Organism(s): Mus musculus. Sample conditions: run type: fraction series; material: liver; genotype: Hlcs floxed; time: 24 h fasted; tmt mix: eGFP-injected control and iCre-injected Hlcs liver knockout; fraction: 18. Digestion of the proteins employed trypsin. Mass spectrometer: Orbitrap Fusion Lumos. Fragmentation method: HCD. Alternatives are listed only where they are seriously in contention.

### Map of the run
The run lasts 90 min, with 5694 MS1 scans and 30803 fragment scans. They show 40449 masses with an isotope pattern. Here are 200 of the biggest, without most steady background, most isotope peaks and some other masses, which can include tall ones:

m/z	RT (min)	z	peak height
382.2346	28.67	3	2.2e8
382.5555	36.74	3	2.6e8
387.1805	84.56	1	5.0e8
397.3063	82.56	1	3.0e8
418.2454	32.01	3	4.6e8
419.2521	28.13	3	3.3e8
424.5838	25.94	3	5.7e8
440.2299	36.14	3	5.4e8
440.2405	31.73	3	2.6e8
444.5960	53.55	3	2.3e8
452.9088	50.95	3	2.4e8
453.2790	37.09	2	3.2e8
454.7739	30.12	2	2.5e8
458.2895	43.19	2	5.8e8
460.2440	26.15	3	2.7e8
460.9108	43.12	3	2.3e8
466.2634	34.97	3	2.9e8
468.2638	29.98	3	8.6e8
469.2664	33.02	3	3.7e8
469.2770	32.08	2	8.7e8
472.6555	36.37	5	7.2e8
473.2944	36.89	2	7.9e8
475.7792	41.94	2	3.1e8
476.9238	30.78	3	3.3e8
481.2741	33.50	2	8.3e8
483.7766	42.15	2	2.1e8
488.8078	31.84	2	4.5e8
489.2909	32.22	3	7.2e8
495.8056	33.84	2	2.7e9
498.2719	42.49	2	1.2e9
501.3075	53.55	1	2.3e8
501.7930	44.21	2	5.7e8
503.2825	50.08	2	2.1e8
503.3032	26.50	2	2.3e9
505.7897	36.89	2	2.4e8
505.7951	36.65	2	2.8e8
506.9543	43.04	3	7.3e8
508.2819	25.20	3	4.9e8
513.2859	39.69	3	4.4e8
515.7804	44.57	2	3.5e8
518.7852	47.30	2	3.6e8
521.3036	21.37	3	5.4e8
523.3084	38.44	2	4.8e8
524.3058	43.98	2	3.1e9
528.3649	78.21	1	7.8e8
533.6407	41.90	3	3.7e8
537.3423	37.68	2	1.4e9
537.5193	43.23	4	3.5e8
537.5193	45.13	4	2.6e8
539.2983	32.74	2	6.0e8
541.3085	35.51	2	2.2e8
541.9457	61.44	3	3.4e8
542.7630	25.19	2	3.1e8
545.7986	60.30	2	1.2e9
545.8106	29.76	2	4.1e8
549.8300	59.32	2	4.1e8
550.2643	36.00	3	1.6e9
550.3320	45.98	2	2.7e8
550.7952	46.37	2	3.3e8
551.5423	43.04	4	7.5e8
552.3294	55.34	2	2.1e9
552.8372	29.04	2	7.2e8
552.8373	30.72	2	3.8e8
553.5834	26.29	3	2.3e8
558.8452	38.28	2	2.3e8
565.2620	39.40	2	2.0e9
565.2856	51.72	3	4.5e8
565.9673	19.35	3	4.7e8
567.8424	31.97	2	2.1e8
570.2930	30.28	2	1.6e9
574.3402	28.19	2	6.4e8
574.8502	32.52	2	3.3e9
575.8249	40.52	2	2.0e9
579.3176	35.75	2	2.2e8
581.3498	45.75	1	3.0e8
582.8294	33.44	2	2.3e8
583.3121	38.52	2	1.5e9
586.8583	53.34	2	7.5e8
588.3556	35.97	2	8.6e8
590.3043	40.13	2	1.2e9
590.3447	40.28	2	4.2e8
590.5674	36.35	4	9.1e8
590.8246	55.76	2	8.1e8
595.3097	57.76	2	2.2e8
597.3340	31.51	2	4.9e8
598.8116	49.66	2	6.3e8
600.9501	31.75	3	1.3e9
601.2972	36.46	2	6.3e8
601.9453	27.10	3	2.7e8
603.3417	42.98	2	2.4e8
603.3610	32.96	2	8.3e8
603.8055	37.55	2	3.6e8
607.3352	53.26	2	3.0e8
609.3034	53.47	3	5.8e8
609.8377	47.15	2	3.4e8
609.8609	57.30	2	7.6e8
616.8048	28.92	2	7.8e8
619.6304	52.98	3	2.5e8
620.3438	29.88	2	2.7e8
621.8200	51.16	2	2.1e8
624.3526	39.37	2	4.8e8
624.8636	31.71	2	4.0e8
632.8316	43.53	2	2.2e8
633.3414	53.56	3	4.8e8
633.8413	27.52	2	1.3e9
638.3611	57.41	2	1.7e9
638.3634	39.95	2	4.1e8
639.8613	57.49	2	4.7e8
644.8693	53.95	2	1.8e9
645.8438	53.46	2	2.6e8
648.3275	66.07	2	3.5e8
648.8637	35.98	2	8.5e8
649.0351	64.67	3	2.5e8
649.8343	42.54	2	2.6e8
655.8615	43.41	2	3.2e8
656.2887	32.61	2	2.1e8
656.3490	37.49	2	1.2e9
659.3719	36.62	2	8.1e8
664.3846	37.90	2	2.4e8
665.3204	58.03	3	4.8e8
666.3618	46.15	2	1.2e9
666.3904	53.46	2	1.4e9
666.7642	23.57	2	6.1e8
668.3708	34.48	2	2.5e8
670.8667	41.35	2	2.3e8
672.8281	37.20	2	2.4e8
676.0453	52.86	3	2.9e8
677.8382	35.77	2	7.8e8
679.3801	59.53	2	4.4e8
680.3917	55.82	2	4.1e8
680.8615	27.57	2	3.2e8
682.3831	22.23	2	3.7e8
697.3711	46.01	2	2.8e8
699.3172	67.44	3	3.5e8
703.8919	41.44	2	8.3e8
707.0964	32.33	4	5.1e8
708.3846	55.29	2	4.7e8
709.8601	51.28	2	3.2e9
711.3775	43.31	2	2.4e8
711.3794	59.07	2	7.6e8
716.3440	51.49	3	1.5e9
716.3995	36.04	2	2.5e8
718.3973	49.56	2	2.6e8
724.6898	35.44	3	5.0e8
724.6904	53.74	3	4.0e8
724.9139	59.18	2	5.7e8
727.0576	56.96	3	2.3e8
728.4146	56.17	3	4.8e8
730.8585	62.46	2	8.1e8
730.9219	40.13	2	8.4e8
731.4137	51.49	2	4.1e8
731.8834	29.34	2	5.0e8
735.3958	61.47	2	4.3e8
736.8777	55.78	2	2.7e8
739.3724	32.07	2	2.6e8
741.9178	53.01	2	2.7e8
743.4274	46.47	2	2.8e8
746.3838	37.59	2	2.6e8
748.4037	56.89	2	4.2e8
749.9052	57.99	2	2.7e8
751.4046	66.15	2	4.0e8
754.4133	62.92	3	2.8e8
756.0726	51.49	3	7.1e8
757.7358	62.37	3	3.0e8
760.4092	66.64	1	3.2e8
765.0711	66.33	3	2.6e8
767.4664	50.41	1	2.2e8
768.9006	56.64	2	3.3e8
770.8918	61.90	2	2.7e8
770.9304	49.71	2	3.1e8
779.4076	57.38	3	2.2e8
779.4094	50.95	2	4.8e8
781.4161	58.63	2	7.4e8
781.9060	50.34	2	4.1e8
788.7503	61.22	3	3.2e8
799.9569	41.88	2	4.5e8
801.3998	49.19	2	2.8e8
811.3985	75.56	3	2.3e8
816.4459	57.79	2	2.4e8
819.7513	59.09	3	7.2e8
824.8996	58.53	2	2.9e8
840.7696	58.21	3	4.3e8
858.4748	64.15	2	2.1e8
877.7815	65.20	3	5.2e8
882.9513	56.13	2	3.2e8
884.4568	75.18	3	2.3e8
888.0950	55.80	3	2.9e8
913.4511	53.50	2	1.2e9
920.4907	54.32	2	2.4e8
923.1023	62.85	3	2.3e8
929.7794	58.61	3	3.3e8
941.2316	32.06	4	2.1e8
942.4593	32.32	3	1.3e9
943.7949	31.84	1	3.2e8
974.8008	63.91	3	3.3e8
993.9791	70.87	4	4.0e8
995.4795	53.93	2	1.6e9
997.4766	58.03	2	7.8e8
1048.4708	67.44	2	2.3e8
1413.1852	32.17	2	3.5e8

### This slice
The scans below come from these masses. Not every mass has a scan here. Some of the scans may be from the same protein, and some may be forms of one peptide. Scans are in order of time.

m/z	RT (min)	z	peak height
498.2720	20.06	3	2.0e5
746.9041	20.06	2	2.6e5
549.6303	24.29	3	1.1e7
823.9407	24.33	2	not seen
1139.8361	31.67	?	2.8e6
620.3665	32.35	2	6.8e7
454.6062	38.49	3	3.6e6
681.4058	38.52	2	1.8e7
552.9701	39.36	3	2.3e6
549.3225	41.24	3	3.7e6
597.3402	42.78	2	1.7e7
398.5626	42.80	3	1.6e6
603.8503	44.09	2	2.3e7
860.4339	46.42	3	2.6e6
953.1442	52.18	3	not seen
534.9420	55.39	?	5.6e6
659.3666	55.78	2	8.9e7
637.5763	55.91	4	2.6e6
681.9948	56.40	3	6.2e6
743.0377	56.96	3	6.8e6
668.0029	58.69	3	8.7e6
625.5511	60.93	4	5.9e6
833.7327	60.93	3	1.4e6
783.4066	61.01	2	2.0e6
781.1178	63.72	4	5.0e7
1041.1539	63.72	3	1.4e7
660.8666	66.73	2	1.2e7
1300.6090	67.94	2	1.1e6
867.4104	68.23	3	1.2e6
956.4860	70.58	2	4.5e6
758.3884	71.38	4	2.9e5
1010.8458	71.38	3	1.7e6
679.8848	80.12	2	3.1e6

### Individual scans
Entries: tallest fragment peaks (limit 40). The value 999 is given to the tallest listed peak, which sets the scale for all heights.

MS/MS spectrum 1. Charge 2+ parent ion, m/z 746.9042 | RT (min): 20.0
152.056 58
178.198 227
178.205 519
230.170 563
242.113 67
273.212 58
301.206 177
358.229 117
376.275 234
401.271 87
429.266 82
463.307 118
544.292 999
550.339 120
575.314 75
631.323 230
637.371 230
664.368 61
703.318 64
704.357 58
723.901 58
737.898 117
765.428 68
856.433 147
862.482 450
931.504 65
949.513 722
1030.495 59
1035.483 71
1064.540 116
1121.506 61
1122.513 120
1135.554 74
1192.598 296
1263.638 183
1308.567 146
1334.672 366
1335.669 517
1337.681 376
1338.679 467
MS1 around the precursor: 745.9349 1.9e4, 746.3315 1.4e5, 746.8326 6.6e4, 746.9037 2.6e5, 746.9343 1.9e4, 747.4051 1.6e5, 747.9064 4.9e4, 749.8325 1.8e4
Leading candidate: [TMT6plex]-AGADSPQSSSK[TMT6plex], 99%
Ions assigned:
230.170	whole tag
273.212	a1
301.206	b1
358.229	b2
376.275	y1
401.271	a3
429.266	b3
463.307	y2
544.292	b4
550.339	y3
631.323	b5
637.371	y4
737.898	precursor-H2O²⁺
765.428	y5
856.433	b7
862.482	y6
931.504	y7-H2O
949.513	y7
1030.495	b9
1064.540	y8
1192.598	y10

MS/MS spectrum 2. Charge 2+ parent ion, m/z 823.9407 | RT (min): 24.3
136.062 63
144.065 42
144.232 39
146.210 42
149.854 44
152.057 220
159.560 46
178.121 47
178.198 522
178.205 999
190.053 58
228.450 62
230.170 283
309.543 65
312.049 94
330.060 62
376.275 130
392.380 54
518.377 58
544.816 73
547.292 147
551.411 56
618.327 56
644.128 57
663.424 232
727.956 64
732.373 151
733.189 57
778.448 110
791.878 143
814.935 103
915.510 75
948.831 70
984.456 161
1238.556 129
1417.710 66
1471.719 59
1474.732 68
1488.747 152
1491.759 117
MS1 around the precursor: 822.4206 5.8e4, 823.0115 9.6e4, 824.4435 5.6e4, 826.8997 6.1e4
Leading candidate: [TMT6plex]-TSEANHDSSLK[TMT6plex], 99%
Ions assigned:
230.170	whole tag
376.275	y1
547.292	b3
618.327	b4
663.424	y4
732.373	b5
778.448	y5
814.935	precursor-H2O²⁺
915.510	y6
984.456	b7

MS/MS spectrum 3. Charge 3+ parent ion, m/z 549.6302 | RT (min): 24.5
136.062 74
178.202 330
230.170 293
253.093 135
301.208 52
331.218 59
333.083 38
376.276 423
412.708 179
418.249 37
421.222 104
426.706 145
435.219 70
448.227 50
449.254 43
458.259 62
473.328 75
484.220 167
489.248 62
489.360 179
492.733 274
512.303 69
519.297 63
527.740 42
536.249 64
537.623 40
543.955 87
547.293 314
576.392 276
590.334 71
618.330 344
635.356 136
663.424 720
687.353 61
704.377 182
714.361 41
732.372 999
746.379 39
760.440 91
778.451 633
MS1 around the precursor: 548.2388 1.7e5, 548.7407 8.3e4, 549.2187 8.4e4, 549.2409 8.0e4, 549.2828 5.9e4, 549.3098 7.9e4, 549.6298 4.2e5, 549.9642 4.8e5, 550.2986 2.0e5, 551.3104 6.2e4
Same neutral mass as scan 2, at another charge and at about the same time. The peaks in common include scan 2's b3, b4, b5, y1, y4 and y5.
Leading candidate: [TMT6plex]-TSEANHDSSLK[TMT6plex], 99%
Ions assigned:
230.170	whole tag
253.093	int. HD
331.218	b1
376.276	y1
418.249	b2
426.706	b6-NH3²⁺
435.219	b6²⁺
449.254	y6-H2O²⁺
458.259	y6²⁺
484.220	b7-NH3²⁺
489.360	y2
492.733	b7²⁺
519.297	a3
527.740	b8-NH3²⁺
536.249	b8²⁺
543.955	precursor-NH3³⁺
547.293	b3
576.392	y3
590.334	a4
618.330	b4
663.424	y4
704.377	a5
714.361	b5-H2O
732.372	b5
760.440	y5-H2O
778.451	y5

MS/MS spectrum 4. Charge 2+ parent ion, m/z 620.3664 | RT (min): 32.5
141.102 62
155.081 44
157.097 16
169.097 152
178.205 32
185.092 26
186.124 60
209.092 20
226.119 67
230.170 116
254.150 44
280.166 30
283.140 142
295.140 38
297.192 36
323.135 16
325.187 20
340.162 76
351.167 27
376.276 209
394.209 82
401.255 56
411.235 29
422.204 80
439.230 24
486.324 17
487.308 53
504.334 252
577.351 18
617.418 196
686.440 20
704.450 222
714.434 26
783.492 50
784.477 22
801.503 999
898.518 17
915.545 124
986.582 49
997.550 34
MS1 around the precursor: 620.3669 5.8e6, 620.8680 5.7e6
Leading candidate: VGPANPSLQK[TMT6plex], 99%
Ions assigned:
141.102	int. PA-CO
155.081	int. GP
157.097	b2
169.097	int. PA
185.092	int. PS
226.119	int. GPA
230.170	whole tag
254.150	b3
283.140	int. PAN
297.192	a4
325.187	b4
340.162	int. GPAN
376.276	y1
401.255	y5²⁺
411.235	a5
422.204	b5-NH3
439.230	b5
486.324	y2-H2O
487.308	y2-NH3
504.334	y2
617.418	y3
686.440	y4-H2O
704.450	y4
783.492	y5-H2O
784.477	y5-NH3
801.503	y5
898.518	y6-NH3
915.545	y6
986.582	y7

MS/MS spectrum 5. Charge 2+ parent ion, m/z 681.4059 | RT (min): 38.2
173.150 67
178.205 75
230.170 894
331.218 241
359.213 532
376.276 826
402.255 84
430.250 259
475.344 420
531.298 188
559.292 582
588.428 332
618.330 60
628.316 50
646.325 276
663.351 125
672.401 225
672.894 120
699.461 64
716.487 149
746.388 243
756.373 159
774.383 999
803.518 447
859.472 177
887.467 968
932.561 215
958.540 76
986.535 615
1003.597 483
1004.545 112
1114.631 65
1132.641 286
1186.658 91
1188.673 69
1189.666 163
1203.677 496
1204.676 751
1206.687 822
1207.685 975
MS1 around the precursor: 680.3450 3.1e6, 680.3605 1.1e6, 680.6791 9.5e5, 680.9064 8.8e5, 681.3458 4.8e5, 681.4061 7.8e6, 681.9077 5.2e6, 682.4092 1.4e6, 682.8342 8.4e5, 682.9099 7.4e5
Leading candidate: [TMT6plex]-EAESQLVK[TMT6plex], 99%
Ions assigned:
230.170	whole tag
331.218	a1
359.213	b1
376.276	y1
430.250	b2
475.344	y2
531.298	a3
559.292	b3
588.428	y3
618.330	a4
628.316	b4-H2O
646.325	b4
672.401	precursor-H2O²⁺
672.894	precursor-NH3²⁺
699.461	y4-NH3
716.487	y4
746.388	a5
756.373	b5-H2O
774.383	b5
803.518	y5
859.472	a6
887.467	b6
932.561	y6
958.540	a7
986.535	b7
1003.597	y7

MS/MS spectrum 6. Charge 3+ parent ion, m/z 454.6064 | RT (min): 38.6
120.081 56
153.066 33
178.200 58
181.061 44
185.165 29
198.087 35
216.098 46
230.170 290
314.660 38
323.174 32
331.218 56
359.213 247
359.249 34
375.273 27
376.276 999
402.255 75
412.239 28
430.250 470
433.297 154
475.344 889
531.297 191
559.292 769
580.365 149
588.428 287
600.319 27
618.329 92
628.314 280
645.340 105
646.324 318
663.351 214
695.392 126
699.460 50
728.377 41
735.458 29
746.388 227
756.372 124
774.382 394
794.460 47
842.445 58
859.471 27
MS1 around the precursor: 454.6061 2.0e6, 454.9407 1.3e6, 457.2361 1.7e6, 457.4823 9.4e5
Same neutral mass as scan 5, at another charge and at about the same time. Recurring here: scan 5's b1, b2, b3, b4, b5, y1, y2 and y3.
Leading candidate: [TMT6plex]-EAESQLVK[TMT6plex], 99%
Ions assigned:
198.087	int. SQ-H2O
216.098	int. SQ
230.170	whole tag
331.218	a1
359.213	b1
359.249	y1-NH3
376.276	y1
402.255	a2
412.239	b2-H2O
430.250	b2
475.344	y2
531.297	a3
559.292	b3
588.428	y3
618.329	a4
628.314	b4-H2O
646.324	b4
699.460	y4-NH3
746.388	a5
756.372	b5-H2O
774.382	b5

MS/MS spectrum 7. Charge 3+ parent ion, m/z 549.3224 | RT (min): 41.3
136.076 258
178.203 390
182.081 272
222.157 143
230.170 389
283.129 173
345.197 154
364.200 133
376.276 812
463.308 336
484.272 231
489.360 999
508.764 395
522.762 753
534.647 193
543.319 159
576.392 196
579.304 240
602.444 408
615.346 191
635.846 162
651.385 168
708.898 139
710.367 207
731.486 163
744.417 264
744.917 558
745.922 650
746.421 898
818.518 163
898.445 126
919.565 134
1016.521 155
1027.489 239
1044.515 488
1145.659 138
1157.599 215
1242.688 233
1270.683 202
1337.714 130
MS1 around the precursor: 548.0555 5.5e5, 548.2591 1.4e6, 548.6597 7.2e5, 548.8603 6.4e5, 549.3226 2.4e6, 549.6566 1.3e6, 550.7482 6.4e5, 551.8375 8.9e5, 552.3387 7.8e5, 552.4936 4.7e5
Leading candidate: [TMT6plex]-DRPETSEILK[TMT6plex], 99%
Ions assigned:
230.170	whole tag
345.197	b1
364.200	b4²⁺
376.276	y1
484.272	b2-NH3
489.360	y2
522.762	b7²⁺
543.319	precursor-H2O³⁺
579.304	b8²⁺
602.444	y3
635.846	b9²⁺
651.385	y9²⁺
710.367	b4-NH3
731.486	y4
818.518	y5
898.445	b6-NH3
919.565	y6
1016.521	a7
1027.489	b7-NH3
1044.515	b7
1145.659	y8
1157.599	b8
1242.688	a9
1270.683	b9

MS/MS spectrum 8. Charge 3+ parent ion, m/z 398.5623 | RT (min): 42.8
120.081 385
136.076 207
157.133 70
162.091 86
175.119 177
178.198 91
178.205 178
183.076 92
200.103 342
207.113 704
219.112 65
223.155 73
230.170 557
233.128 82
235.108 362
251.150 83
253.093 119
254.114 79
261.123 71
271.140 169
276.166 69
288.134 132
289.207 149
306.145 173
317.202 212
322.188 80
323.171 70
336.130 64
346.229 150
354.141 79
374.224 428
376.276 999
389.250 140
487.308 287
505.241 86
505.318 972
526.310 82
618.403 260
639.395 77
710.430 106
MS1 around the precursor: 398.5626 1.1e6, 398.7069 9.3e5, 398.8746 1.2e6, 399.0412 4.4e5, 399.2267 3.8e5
Leading candidate: SFAQAAIEK[TMT6plex], 99%
Ions assigned:
120.081	imm F
200.103	int. AQ
207.113	a2
219.112	int. FA
230.170	whole tag
235.108	b2
271.140	int. AQA
288.134	b3-H2O
306.145	b3
376.276	y1
487.308	y2-H2O
505.241	b5
505.318	y2
618.403	y3

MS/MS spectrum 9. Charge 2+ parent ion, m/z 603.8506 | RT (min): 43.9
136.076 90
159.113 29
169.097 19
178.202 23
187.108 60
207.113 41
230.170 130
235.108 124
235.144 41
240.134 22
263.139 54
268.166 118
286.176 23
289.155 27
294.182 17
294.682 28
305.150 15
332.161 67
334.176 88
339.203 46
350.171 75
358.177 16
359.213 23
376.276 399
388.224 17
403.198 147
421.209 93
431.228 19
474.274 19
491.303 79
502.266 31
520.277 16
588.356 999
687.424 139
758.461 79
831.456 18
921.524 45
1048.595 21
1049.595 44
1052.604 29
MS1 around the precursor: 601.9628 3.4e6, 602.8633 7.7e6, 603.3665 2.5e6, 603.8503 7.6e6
Leading candidate: VSVYAVPDK[TMT6plex], 99%
Ions assigned:
136.076	imm Y
159.113	a2
169.097	b2-H2O
187.108	b2
207.113	int. YA-CO
230.170	whole tag
235.108	int. YA
235.144	int. VY-CO
263.139	int. VY
268.166	b3-H2O
286.176	b3
332.161	int. SVY-H2O
334.176	int. VYA
350.171	int. SVY
376.276	y1
421.209	int. SVYA
431.228	b4-H2O
474.274	y2-NH3
491.303	y2
502.266	b5-H2O
520.277	b5
588.356	y3
687.424	y4
758.461	y5
921.524	y6

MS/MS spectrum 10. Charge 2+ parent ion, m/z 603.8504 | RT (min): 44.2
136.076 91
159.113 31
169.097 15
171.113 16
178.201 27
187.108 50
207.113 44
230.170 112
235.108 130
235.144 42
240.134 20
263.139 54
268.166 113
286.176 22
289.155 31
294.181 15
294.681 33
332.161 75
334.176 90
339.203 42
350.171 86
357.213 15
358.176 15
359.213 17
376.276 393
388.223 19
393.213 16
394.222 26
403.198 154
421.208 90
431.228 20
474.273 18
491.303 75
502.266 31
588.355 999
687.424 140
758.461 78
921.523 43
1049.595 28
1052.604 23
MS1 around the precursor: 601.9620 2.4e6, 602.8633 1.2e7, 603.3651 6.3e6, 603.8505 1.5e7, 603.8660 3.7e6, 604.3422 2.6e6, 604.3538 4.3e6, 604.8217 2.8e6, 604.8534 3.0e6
The same precursor as scan 9 and at about the same time. Recurring here: that scan's b2, b3, y1, y2, y3, y4, y5 and y6.
Leading candidate: VSVYAVPDK[TMT6plex], 99%
Ions assigned:
136.076	imm Y
159.113	a2
169.097	b2-H2O
171.113	int. AV
187.108	b2
207.113	int. YA-CO
230.170	whole tag
235.108	int. YA
235.144	int. VY-CO
263.139	int. VY
268.166	b3-H2O
286.176	b3
332.161	int. SVY-H2O
334.176	int. VYA
350.171	int. SVY
376.276	y1
421.208	int. SVYA
431.228	b4-H2O
474.273	y2-NH3
491.303	y2
502.266	b5-H2O
588.355	y3
687.424	y4
758.461	y5
921.523	y6

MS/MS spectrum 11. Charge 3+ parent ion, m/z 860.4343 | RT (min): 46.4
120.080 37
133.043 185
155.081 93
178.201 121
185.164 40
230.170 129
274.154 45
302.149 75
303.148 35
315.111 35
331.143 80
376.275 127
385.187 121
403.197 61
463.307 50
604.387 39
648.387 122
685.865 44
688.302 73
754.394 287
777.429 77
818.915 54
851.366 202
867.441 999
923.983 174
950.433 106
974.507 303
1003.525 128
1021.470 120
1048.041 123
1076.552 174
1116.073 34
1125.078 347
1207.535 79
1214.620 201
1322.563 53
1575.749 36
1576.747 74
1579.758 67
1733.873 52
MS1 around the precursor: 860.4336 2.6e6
Leading candidate: LGC[Carbamidomethyl]PGFTLPEHRPNPEEGGASK[TMT6plex], 99%
Ions assigned:
120.080	imm F
133.043	imm C(cam)
155.081	int. PG
230.170	whole tag
302.149	int. PGF
303.148	a3
315.111	int. GC[Carbamidomethyl]P
331.143	b3
376.275	y1
403.197	int. PGFT
463.307	y2
648.387	y5
685.865	y11²⁺
754.394	y12²⁺
777.429	y6
818.915	y13²⁺
867.441	y14²⁺
923.983	y15²⁺
974.507	y16²⁺
1003.525	y8
1048.041	y17²⁺
1076.552	y18²⁺
1116.073	y19-H2O²⁺
1125.078	y19²⁺
1214.620	y10
1733.873	y14

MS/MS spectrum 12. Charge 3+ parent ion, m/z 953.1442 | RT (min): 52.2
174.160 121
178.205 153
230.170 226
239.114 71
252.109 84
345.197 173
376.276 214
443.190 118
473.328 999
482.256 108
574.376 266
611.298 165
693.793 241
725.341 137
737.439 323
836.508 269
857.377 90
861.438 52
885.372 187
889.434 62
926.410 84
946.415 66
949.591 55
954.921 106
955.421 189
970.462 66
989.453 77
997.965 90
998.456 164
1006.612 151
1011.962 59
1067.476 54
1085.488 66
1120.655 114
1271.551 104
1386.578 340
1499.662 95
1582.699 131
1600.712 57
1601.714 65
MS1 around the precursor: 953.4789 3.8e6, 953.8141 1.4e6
Leading candidate: [TMT6plex]-DHENC[Carbamidomethyl]ISGEDITHNGIVYTPK[TMT6plex], 99%
Ions assigned:
230.170	whole tag
239.114	int. TH
252.109	int. HN
345.197	b1
376.276	y1
443.190	b5²⁺
473.328	y2
482.256	b2
574.376	y3
611.298	b3
693.793	b10²⁺
725.341	b4
737.439	y4
836.508	y5
857.377	a5
885.372	b5
926.410	b14²⁺
946.415	b15-NH3²⁺
949.591	y6
954.921	b15²⁺
955.421	b15²⁺ M+1
970.462	a6
998.456	b6
1006.612	y7
1067.476	b7-H2O
1085.488	b7
1120.655	y8
1271.551	b9
1386.578	b10
1499.662	b11
1582.699	b12-H2O
1600.712	b12
1601.714	b12 M+1

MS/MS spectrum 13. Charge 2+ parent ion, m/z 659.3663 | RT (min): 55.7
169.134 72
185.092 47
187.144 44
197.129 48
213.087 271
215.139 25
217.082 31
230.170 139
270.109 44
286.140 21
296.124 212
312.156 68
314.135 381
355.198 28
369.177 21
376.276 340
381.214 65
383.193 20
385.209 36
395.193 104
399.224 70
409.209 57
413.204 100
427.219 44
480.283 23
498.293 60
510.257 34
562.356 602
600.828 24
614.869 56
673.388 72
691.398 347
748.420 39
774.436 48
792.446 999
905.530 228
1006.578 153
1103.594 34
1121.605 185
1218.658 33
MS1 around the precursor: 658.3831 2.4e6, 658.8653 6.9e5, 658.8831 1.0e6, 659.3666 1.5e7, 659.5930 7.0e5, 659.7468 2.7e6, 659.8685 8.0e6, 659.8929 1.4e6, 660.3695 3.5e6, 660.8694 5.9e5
Leading candidate: VPDTITEWK[TMT6plex], 99%
Ions assigned:
169.134	a2
185.092	int. PD-CO
187.144	int. TI-CO
197.129	b2
213.087	int. PD
215.139	int. TI
217.082	int. DT
230.170	whole tag
296.124	int. PDT-H2O
312.156	b3
314.135	int. PDT
376.276	y1
385.209	a4
395.193	b4-H2O
413.204	b4
427.219	int. PDTI
562.356	y2
600.828	y8-H2O²⁺
673.388	y3-H2O
691.398	y3
774.436	y4-H2O
792.446	y4
905.530	y5
1006.578	y6
1103.594	y7-H2O
1121.605	y7
1218.658	y8

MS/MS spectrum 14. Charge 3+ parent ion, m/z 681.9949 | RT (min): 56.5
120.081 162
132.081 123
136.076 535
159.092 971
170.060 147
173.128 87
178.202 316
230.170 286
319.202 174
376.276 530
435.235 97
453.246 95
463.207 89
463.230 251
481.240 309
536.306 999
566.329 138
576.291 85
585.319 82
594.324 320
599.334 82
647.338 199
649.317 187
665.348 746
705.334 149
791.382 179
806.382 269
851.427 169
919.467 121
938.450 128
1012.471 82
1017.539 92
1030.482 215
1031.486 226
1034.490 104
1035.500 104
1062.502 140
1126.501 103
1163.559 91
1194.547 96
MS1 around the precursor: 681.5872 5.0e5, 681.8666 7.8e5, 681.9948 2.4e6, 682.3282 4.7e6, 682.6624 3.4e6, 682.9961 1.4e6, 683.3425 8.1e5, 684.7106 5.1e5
Leading candidate: ELTHIYSGEYWEC[Carbamidomethyl]K[TMT6plex], 99%
Ions assigned:
136.076	imm Y
159.092	imm W
230.170	whole tag
376.276	y1
453.246	a4
463.230	b4-H2O
481.240	b4
536.306	y2
566.329	a5
594.324	b5
647.338	y3-H2O
665.348	y3
851.427	y4
1012.471	b9-H2O
1030.482	b9
1031.486	b9 M+1
1126.501	y6-NH3

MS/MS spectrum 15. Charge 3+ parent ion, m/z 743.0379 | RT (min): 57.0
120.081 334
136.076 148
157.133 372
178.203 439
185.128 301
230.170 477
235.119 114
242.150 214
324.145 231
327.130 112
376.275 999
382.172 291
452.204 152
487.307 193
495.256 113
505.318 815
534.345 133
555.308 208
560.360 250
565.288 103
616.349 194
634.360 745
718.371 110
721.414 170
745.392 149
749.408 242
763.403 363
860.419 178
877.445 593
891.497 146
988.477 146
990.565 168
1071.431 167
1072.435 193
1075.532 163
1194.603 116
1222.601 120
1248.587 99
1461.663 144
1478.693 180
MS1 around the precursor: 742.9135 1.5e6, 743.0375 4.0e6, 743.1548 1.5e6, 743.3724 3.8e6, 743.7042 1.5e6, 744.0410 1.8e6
Leading candidate: LALQWHPDNFQNEEEK[TMT6plex], 99%
Ions assigned:
120.081	imm F
157.133	a2
185.128	b2
230.170	whole tag
235.119	int. HP
242.150	int. LQ
324.145	int. WH
327.130	int. PDN
376.275	y1
452.204	int. QWH
487.307	y2-H2O
505.318	y2
565.288	int. LQWH
616.349	y3-H2O
634.360	y3
721.414	a6
745.392	y4-H2O
749.408	b6
763.403	y4
860.419	y5-NH3
877.445	y5
988.477	y6-NH3
1075.532	b9
1194.603	a10
1222.601	b10
1461.663	y10-NH3
1478.693	y10

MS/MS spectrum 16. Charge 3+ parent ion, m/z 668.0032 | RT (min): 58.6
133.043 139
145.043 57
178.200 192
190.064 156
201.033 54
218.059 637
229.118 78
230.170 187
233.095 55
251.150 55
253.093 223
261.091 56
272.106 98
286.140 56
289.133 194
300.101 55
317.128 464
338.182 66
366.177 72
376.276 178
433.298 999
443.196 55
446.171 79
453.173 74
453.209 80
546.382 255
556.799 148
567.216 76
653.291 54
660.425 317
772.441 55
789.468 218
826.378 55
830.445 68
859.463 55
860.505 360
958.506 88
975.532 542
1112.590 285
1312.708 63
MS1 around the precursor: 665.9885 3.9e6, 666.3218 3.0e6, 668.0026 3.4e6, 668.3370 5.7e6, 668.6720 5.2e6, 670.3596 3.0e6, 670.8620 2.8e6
Leading candidate: C[Carbamidomethyl]GVEMLSLHDAENIGK[TMT6plex], 99%
Ions assigned:
133.043	a1
190.064	a2
218.059	b2
229.118	int. VE
230.170	whole tag
233.095	int. EM-CO
251.150	int. LH
253.093	int. HD
261.091	int. EM
286.140	int. GVE
289.133	a3
317.128	b3
338.182	int. SLH
366.177	int. LHD
376.276	y1
433.298	y2
446.171	b4
453.173	int. HDAE
453.209	int. SLHD
546.382	y3
556.799	y8²⁺
660.425	y4
772.441	y5-NH3
789.468	y5
860.505	y6
958.506	y7-NH3
975.532	y7
1112.590	y8
1312.708	y10

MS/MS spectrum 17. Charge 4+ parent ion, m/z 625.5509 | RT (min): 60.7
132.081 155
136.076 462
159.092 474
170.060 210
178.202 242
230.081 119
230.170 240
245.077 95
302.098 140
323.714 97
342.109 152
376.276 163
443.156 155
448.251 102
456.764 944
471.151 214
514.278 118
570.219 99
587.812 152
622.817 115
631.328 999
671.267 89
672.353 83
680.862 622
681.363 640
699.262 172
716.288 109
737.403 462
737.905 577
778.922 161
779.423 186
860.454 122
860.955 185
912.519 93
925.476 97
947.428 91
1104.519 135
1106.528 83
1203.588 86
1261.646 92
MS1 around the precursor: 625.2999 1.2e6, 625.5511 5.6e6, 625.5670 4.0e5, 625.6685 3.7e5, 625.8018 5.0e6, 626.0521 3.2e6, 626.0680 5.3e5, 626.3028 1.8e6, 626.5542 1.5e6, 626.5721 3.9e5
Leading candidate: WGDEVEYM[Oxidation]LVSFDHENRK[TMT6plex], 99%
Ions assigned:
136.076	imm Y
159.092	imm W
230.170	whole tag
245.077	int. DE
302.098	int. GDE
323.714	y3²⁺
376.276	y1
448.251	y5-NH3²⁺
456.764	y5²⁺
514.278	y6²⁺
587.812	y7²⁺
622.817	y8-NH3²⁺
631.328	y8²⁺
672.353	y9-NH3²⁺
680.862	y9²⁺
681.363	y9²⁺ M+1
716.288	b6
737.403	y10²⁺
737.905	y10²⁺ M+1
912.519	y5
1261.646	y8

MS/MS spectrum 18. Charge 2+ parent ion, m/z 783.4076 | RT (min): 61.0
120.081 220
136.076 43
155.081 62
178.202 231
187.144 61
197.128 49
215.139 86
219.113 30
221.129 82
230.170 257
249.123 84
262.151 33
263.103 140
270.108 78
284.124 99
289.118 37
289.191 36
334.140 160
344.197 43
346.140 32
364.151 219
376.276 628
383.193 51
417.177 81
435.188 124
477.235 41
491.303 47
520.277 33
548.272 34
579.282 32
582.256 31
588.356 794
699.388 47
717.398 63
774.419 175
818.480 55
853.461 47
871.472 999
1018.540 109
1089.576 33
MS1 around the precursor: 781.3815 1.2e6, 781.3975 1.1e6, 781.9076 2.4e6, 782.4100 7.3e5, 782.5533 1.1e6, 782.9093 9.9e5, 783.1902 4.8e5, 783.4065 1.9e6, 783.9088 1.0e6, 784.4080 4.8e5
Leading candidate: ITFDAFPGEPDK[TMT6plex], 99%
Ions assigned:
120.081	imm F
155.081	int. PG
187.144	a2
197.128	b2-H2O
215.139	b2
219.113	int. AF
221.129	int. TF-CO
230.170	whole tag
249.123	int. TF
263.103	int. FD
284.124	int. PGE
334.140	int. FDA
344.197	b3-H2O
346.140	int. TFD-H2O
364.151	int. TFD
376.276	y1
435.188	int. TFDA
477.235	b4
491.303	y2
520.277	a5
548.272	b5
588.356	y3
699.388	y4-H2O
717.398	y4
774.419	y5
853.461	y6-H2O
871.472	y6
1018.540	y7
1089.576	y8

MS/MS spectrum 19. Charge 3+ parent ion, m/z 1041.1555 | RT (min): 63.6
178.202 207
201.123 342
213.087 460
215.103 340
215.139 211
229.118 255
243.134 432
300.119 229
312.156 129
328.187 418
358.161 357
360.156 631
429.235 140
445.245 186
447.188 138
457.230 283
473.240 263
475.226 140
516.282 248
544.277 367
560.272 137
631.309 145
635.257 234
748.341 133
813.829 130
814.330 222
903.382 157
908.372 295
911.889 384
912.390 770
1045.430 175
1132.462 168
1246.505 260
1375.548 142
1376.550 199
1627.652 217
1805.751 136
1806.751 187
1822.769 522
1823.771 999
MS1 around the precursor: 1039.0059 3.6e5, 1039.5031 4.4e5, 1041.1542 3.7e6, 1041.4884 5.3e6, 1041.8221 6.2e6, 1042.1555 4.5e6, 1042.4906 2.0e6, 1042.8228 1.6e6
Leading candidate: VDLEISPDFLAVPVGGHENSHC[Carbamidomethyl]IC[Carbamidomethyl]GNER, 90%
Ions assigned:
215.103	b2
300.119	int. SPD
328.187	b3
358.161	int. DLE
360.156	int. PDF
429.235	a4
447.188	int. SPDF
457.230	b4
473.240	int. PDFL
475.226	y4
544.277	int. PDFLA
635.257	y5
748.341	y6
813.829	y14²⁺
814.330	y14²⁺ M+1
903.382	y16-NH3²⁺
908.372	y7
911.889	y16²⁺
912.390	y16²⁺ M+1
1045.430	y8
1132.462	y9
1246.505	y10
1375.548	y11
1376.550	y11 M+1
1805.751	y16-NH3
1806.751	y16-NH3 M+1
1822.769	y16
1823.771	y16 M+1

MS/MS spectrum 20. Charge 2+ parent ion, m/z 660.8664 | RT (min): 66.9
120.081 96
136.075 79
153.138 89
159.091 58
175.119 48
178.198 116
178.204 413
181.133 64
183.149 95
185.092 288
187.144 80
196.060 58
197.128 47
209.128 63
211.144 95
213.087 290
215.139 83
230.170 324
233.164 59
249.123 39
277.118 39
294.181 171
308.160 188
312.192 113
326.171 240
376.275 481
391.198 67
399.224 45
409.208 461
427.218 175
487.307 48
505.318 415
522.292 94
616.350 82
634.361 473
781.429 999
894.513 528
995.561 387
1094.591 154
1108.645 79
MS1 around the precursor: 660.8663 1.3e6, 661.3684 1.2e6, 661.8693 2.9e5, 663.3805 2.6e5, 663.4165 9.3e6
Leading candidate: DPLTLFEEK[TMT6plex], 99%
Ions assigned:
120.081	imm F
183.149	int. PL-CO
185.092	a2
187.144	int. LT-CO
197.128	int. LT-H2O
211.144	int. PL
213.087	b2
215.139	int. LT
230.170	whole tag
249.123	int. FE-CO
277.118	int. FE
294.181	int. PLT-H2O
308.160	b3-H2O
312.192	int. PLT
326.171	b3
376.275	y1
399.224	a4
409.208	b4-H2O
427.218	b4
487.307	y2-H2O
505.318	y2
522.292	b5-H2O
616.350	y3-H2O
634.361	y3
781.429	y4
894.513	y5
995.561	y6
1108.645	y7

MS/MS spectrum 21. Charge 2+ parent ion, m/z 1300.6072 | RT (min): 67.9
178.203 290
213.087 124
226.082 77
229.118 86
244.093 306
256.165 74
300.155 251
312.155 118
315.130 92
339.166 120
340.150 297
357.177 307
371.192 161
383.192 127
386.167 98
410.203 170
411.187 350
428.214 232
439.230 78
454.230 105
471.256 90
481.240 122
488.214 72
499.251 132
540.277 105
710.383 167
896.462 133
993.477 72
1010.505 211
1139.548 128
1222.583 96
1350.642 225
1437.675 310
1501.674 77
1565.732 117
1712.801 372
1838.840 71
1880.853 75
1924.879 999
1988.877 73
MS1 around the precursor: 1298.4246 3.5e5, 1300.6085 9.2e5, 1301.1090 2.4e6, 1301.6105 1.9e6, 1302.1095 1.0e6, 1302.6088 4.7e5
Leading candidate: QDLAAIPDFQSGAM[Oxidation]ENWGLTTYR, 99%
Ions assigned:
213.087	int. PD
226.082	b2-H2O
229.118	int. DL
244.093	b2
256.165	int. LAA
300.155	int. DLA
339.166	b3-H2O
340.150	b3-NH3
357.177	b3
371.192	int. DLAA
410.203	b4-H2O
411.187	b4-NH3
428.214	b4
439.230	y3
471.256	a5
481.240	b5-H2O
488.214	int. PDFQ
499.251	b5
540.277	y4
710.383	y6
896.462	y7
993.477	y8-NH3
1010.505	y8
1139.548	y9
1222.583	y10-CH4SO
1350.642	y12-CH4SO
1437.675	y13-CH4SO
1501.674	y13
1565.732	y14-CH4SO
1712.801	y15-CH4SO
1924.879	y17-CH4SO
1988.877	y17

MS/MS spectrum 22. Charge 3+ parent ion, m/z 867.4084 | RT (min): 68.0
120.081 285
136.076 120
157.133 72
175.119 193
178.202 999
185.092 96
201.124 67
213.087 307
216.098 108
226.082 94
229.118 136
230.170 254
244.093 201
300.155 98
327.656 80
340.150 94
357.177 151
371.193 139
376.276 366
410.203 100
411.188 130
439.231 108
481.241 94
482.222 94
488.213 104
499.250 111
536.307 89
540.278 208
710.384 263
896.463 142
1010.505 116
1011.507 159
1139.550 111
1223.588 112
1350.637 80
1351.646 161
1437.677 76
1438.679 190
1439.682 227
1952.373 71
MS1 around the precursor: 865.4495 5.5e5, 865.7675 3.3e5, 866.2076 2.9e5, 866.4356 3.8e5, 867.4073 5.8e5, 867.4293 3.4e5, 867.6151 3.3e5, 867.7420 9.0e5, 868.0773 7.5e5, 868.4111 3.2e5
The same neutral mass as scan 21, in a different charge state and at about the same time. Shared peaks include scan 21's b3, b5, y3, y4, y6, y7, y8 and y9.
Leading candidate: QDLAAIPDFQSGAM[Oxidation]ENWGLTTYR, 90%
Ions assigned:
120.081	imm F
136.076	imm Y
175.119	y1
185.092	int. PD-CO
201.124	int. DL-CO
213.087	int. PD
216.098	a2
226.082	b2-H2O
229.118	int. DL
244.093	b2
300.155	int. DLA
340.150	b3-NH3
357.177	b3
371.193	int. DLAA
410.203	b4-H2O
411.188	b4-NH3
439.231	y3
481.241	b5-H2O
482.222	b5-NH3
488.213	int. PDFQ
499.250	b5
540.278	y4
710.384	y6
896.463	y7
1010.505	y8
1139.550	y9
1350.637	y12-CH4SO
1437.677	y13-CH4SO

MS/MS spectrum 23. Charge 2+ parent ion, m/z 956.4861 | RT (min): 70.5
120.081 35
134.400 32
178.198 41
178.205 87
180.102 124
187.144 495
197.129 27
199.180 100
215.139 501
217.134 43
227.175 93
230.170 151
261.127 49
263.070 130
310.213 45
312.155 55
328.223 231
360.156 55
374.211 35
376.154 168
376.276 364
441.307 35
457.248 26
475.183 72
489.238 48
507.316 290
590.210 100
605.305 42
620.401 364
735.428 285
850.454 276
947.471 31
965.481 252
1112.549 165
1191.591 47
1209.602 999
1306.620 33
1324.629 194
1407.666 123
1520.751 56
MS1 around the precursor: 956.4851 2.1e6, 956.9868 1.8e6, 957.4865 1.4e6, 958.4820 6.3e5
Leading candidate: TIILM[Oxidation]DPFDDDLMK[TMT6plex], 99%
Ions assigned:
120.081	imm F
187.144	a2
197.129	b2-H2O
199.180	int. II-CO
215.139	b2
227.175	int. II
230.170	whole tag
261.127	int. LM[Oxidation]
263.070	int. M[Oxidation]D
310.213	b3-H2O
328.223	b3
360.156	int. DPF
374.211	int. ILM[Oxidation]
376.154	int. LM[Oxidation]D
376.276	y1
441.307	b4
475.183	int. DPFD
489.238	int. ILM[Oxidation]D
507.316	y2
590.210	int. PFDDD
605.305	y8²⁺
620.401	y3
735.428	y4
850.454	y5
965.481	y6
1112.549	y7
1191.591	y8-H2O
1209.602	y8
1306.620	y9-H2O
1324.629	y9
1407.666	y10-CH4SO
1520.751	y11-CH4SO

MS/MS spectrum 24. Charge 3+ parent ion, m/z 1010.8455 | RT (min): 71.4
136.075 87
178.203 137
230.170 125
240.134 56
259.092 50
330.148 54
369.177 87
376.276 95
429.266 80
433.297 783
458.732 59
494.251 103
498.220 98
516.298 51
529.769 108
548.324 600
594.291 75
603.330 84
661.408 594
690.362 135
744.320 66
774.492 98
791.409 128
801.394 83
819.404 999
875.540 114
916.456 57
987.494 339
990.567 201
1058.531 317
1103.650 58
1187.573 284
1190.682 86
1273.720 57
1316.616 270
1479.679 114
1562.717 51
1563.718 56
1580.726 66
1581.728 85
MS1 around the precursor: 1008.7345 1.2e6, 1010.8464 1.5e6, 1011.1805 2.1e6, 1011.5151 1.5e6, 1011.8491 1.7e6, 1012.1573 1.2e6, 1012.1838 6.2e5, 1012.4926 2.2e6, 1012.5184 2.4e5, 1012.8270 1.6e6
Leading candidate: [TMT6plex]-AQSSSEPAAEEYTLM[Oxidation]SIDTIIN[Deamidated]GK[TMT6plex], 99%
Ions assigned:
136.075	imm Y
230.170	whole tag
240.134	int. PAA
259.092	int. EE
369.177	int. EPAA
376.276	y1
429.266	b2
433.297	y2
498.220	int. PAAEE
516.298	b3
548.324	y3
603.330	b4
661.408	y4
690.362	b5
774.492	y5
791.409	a6
801.394	b6-H2O
819.404	b6
875.540	y6
916.456	b7
987.494	b8
990.567	y7
1058.531	b9
1103.650	y8
1187.573	b10
1190.682	y9
1273.720	y10-CH4SO
1316.616	b11
1479.679	b12
1562.717	b13-H2O
1563.718	b13-H2O M+1
1580.726	b13
1581.728	b13 M+1

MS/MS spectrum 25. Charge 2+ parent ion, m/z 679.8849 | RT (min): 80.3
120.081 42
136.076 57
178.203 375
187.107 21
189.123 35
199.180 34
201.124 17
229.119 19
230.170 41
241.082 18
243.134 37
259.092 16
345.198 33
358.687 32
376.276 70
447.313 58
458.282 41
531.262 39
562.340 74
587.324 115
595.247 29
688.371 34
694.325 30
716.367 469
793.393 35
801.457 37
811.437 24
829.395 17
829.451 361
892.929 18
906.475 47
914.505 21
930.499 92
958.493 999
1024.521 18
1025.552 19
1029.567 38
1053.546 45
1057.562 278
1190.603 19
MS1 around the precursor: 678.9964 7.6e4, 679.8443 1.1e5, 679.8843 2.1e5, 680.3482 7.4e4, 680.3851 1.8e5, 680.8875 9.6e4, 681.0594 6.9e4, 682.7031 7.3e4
Leading candidate: [TMT6plex]-DLEELEVILG, 99%
Ions assigned:
189.123	y2
201.124	int. EV-CO
229.119	int. EV
230.170	whole tag
241.082	int. EE-H2O
243.134	int. LE
259.092	int. EE
345.198	b1
458.282	b2
587.324	b3
688.371	a4
716.367	b4
801.457	a5
811.437	b5-H2O
829.451	b5
930.499	a6
958.493	b6
1029.567	a7
1057.562	b7

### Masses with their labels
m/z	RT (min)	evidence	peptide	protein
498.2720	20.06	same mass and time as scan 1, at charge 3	[TMT6plex]-AGADSPQSSSK[TMT6plex]	Iars2
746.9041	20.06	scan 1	[TMT6plex]-AGADSPQSSSK[TMT6plex]	Iars2
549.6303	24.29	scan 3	[TMT6plex]-TSEANHDSSLK[TMT6plex]	Ca1
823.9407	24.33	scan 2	[TMT6plex]-TSEANHDSSLK[TMT6plex]	Ca1
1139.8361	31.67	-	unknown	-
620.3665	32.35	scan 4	VGPANPSLQK[TMT6plex]	Ca1
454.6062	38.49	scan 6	[TMT6plex]-EAESQLVK[TMT6plex]	Dnajc3
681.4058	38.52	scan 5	[TMT6plex]-EAESQLVK[TMT6plex]	Dnajc3
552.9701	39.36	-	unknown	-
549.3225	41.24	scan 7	[TMT6plex]-DRPETSEILK[TMT6plex]	Eif2ak2
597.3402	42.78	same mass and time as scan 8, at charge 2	SFAQAAIEK[TMT6plex]	Iars2
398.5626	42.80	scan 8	SFAQAAIEK[TMT6plex]	Iars2
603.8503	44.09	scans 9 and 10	VSVYAVPDK[TMT6plex]	Erap1
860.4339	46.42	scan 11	LGC[Carbamidomethyl]PGFTLPEHRPNPEEGGASK[TMT6plex]	Gclc
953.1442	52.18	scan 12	[TMT6plex]-DHENC[Carbamidomethyl]ISGEDITHNGIVYTPK[TMT6plex]	Pzp
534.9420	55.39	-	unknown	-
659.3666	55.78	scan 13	VPDTITEWK[TMT6plex]	Pzp (or a close relative)
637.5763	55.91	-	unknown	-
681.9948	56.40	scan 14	ELTHIYSGEYWEC[Carbamidomethyl]K[TMT6plex]	Osbp
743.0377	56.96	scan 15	LALQWHPDNFQNEEEK[TMT6plex]	Dnajc3
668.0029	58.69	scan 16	C[Carbamidomethyl]GVEMLSLHDAENIGK[TMT6plex]	Acsl5
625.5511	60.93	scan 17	WGDEVEYM[Oxidation]LVSFDHENRK[TMT6plex]	Gclc
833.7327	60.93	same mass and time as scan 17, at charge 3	WGDEVEYM[Oxidation]LVSFDHENRK[TMT6plex]	Gclc
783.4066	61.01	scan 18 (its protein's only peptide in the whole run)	ITFDAFPGEPDK[TMT6plex]	Aimp1 (rests on one peptide)
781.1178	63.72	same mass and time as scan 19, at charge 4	VDLEISPDFLAVPVGGHENSHC[Carbamidomethyl]IC[Carbamidomethyl]GNER	Pzp
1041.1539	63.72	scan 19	VDLEISPDFLAVPVGGHENSHC[Carbamidomethyl]IC[Carbamidomethyl]GNER	Pzp
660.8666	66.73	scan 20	DPLTLFEEK[TMT6plex]	Gclc
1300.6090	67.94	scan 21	QDLAAIPDFQSGAM[Oxidation]ENWGLTTYR	Erap1
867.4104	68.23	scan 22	QDLAAIPDFQSGAM[Oxidation]ENWGLTTYR	Erap1
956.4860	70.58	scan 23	TIILM[Oxidation]DPFDDDLMK[TMT6plex]	Acsl5
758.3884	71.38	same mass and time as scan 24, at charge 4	[TMT6plex]-AQSSSEPAAEEYTLM[Oxidation]SIDTIIN[Deamidated]GK[TMT6plex]	Gclc
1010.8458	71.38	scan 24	[TMT6plex]-AQSSSEPAAEEYTLM[Oxidation]SIDTIIN[Deamidated]GK[TMT6plex]	Gclc
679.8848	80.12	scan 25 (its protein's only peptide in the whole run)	[TMT6plex]-DLEELEVILG	Rmdn3 (rests on one peptide)

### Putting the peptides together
- Scans 1 and 8: 2 peptides of Isoleucine--tRNA ligase, mitochondrial (Iars2, Q8BIJ6). These scans cover residues 46-56 and 186-194 of its 1012 residues.
- Scans 2, 3 and 4: 2 peptides of Carbonic anhydrase 1 (Ca1, P13634). These scans cover residues 36-46 and 151-160 of its 261 residues.
- Scans 5, 6 and 15: 2 peptides of DnaJ homolog subfamily C member 3 (Dnajc3, Q91YW3). These scans cover residues 143-150 and 417-432 of its 504 residues.
- Scans 9, 10, 21 and 22: 2 peptides of Endoplasmic reticulum aminopeptidase 1 (Erap1, Q9EQH2). These scans cover residues 256-264 and 295-317 of its 930 residues.
- Scans 11, 17, 20 and 24: 4 peptides of Glutamate--cysteine ligase catalytic subunit (Gclc, P97494). These scans cover residues 47-64, 150-171, 378-386 and 504-527 of its 637 residues.
- Scans 12, 13 and 19: 3 peptides of Pregnancy zone protein (Pzp, Q61838). These scans cover residues 638-658, 770-778 and 838-865 of its 1495 residues. 1 of the peptides could also come from a close relative.
- Scans 16 and 23: 2 peptides of Long-chain-fatty-acid--CoA ligase 5 (Acsl5, Q8JZR0). These scans cover residues 208-221 and 226-241 of its 683 residues.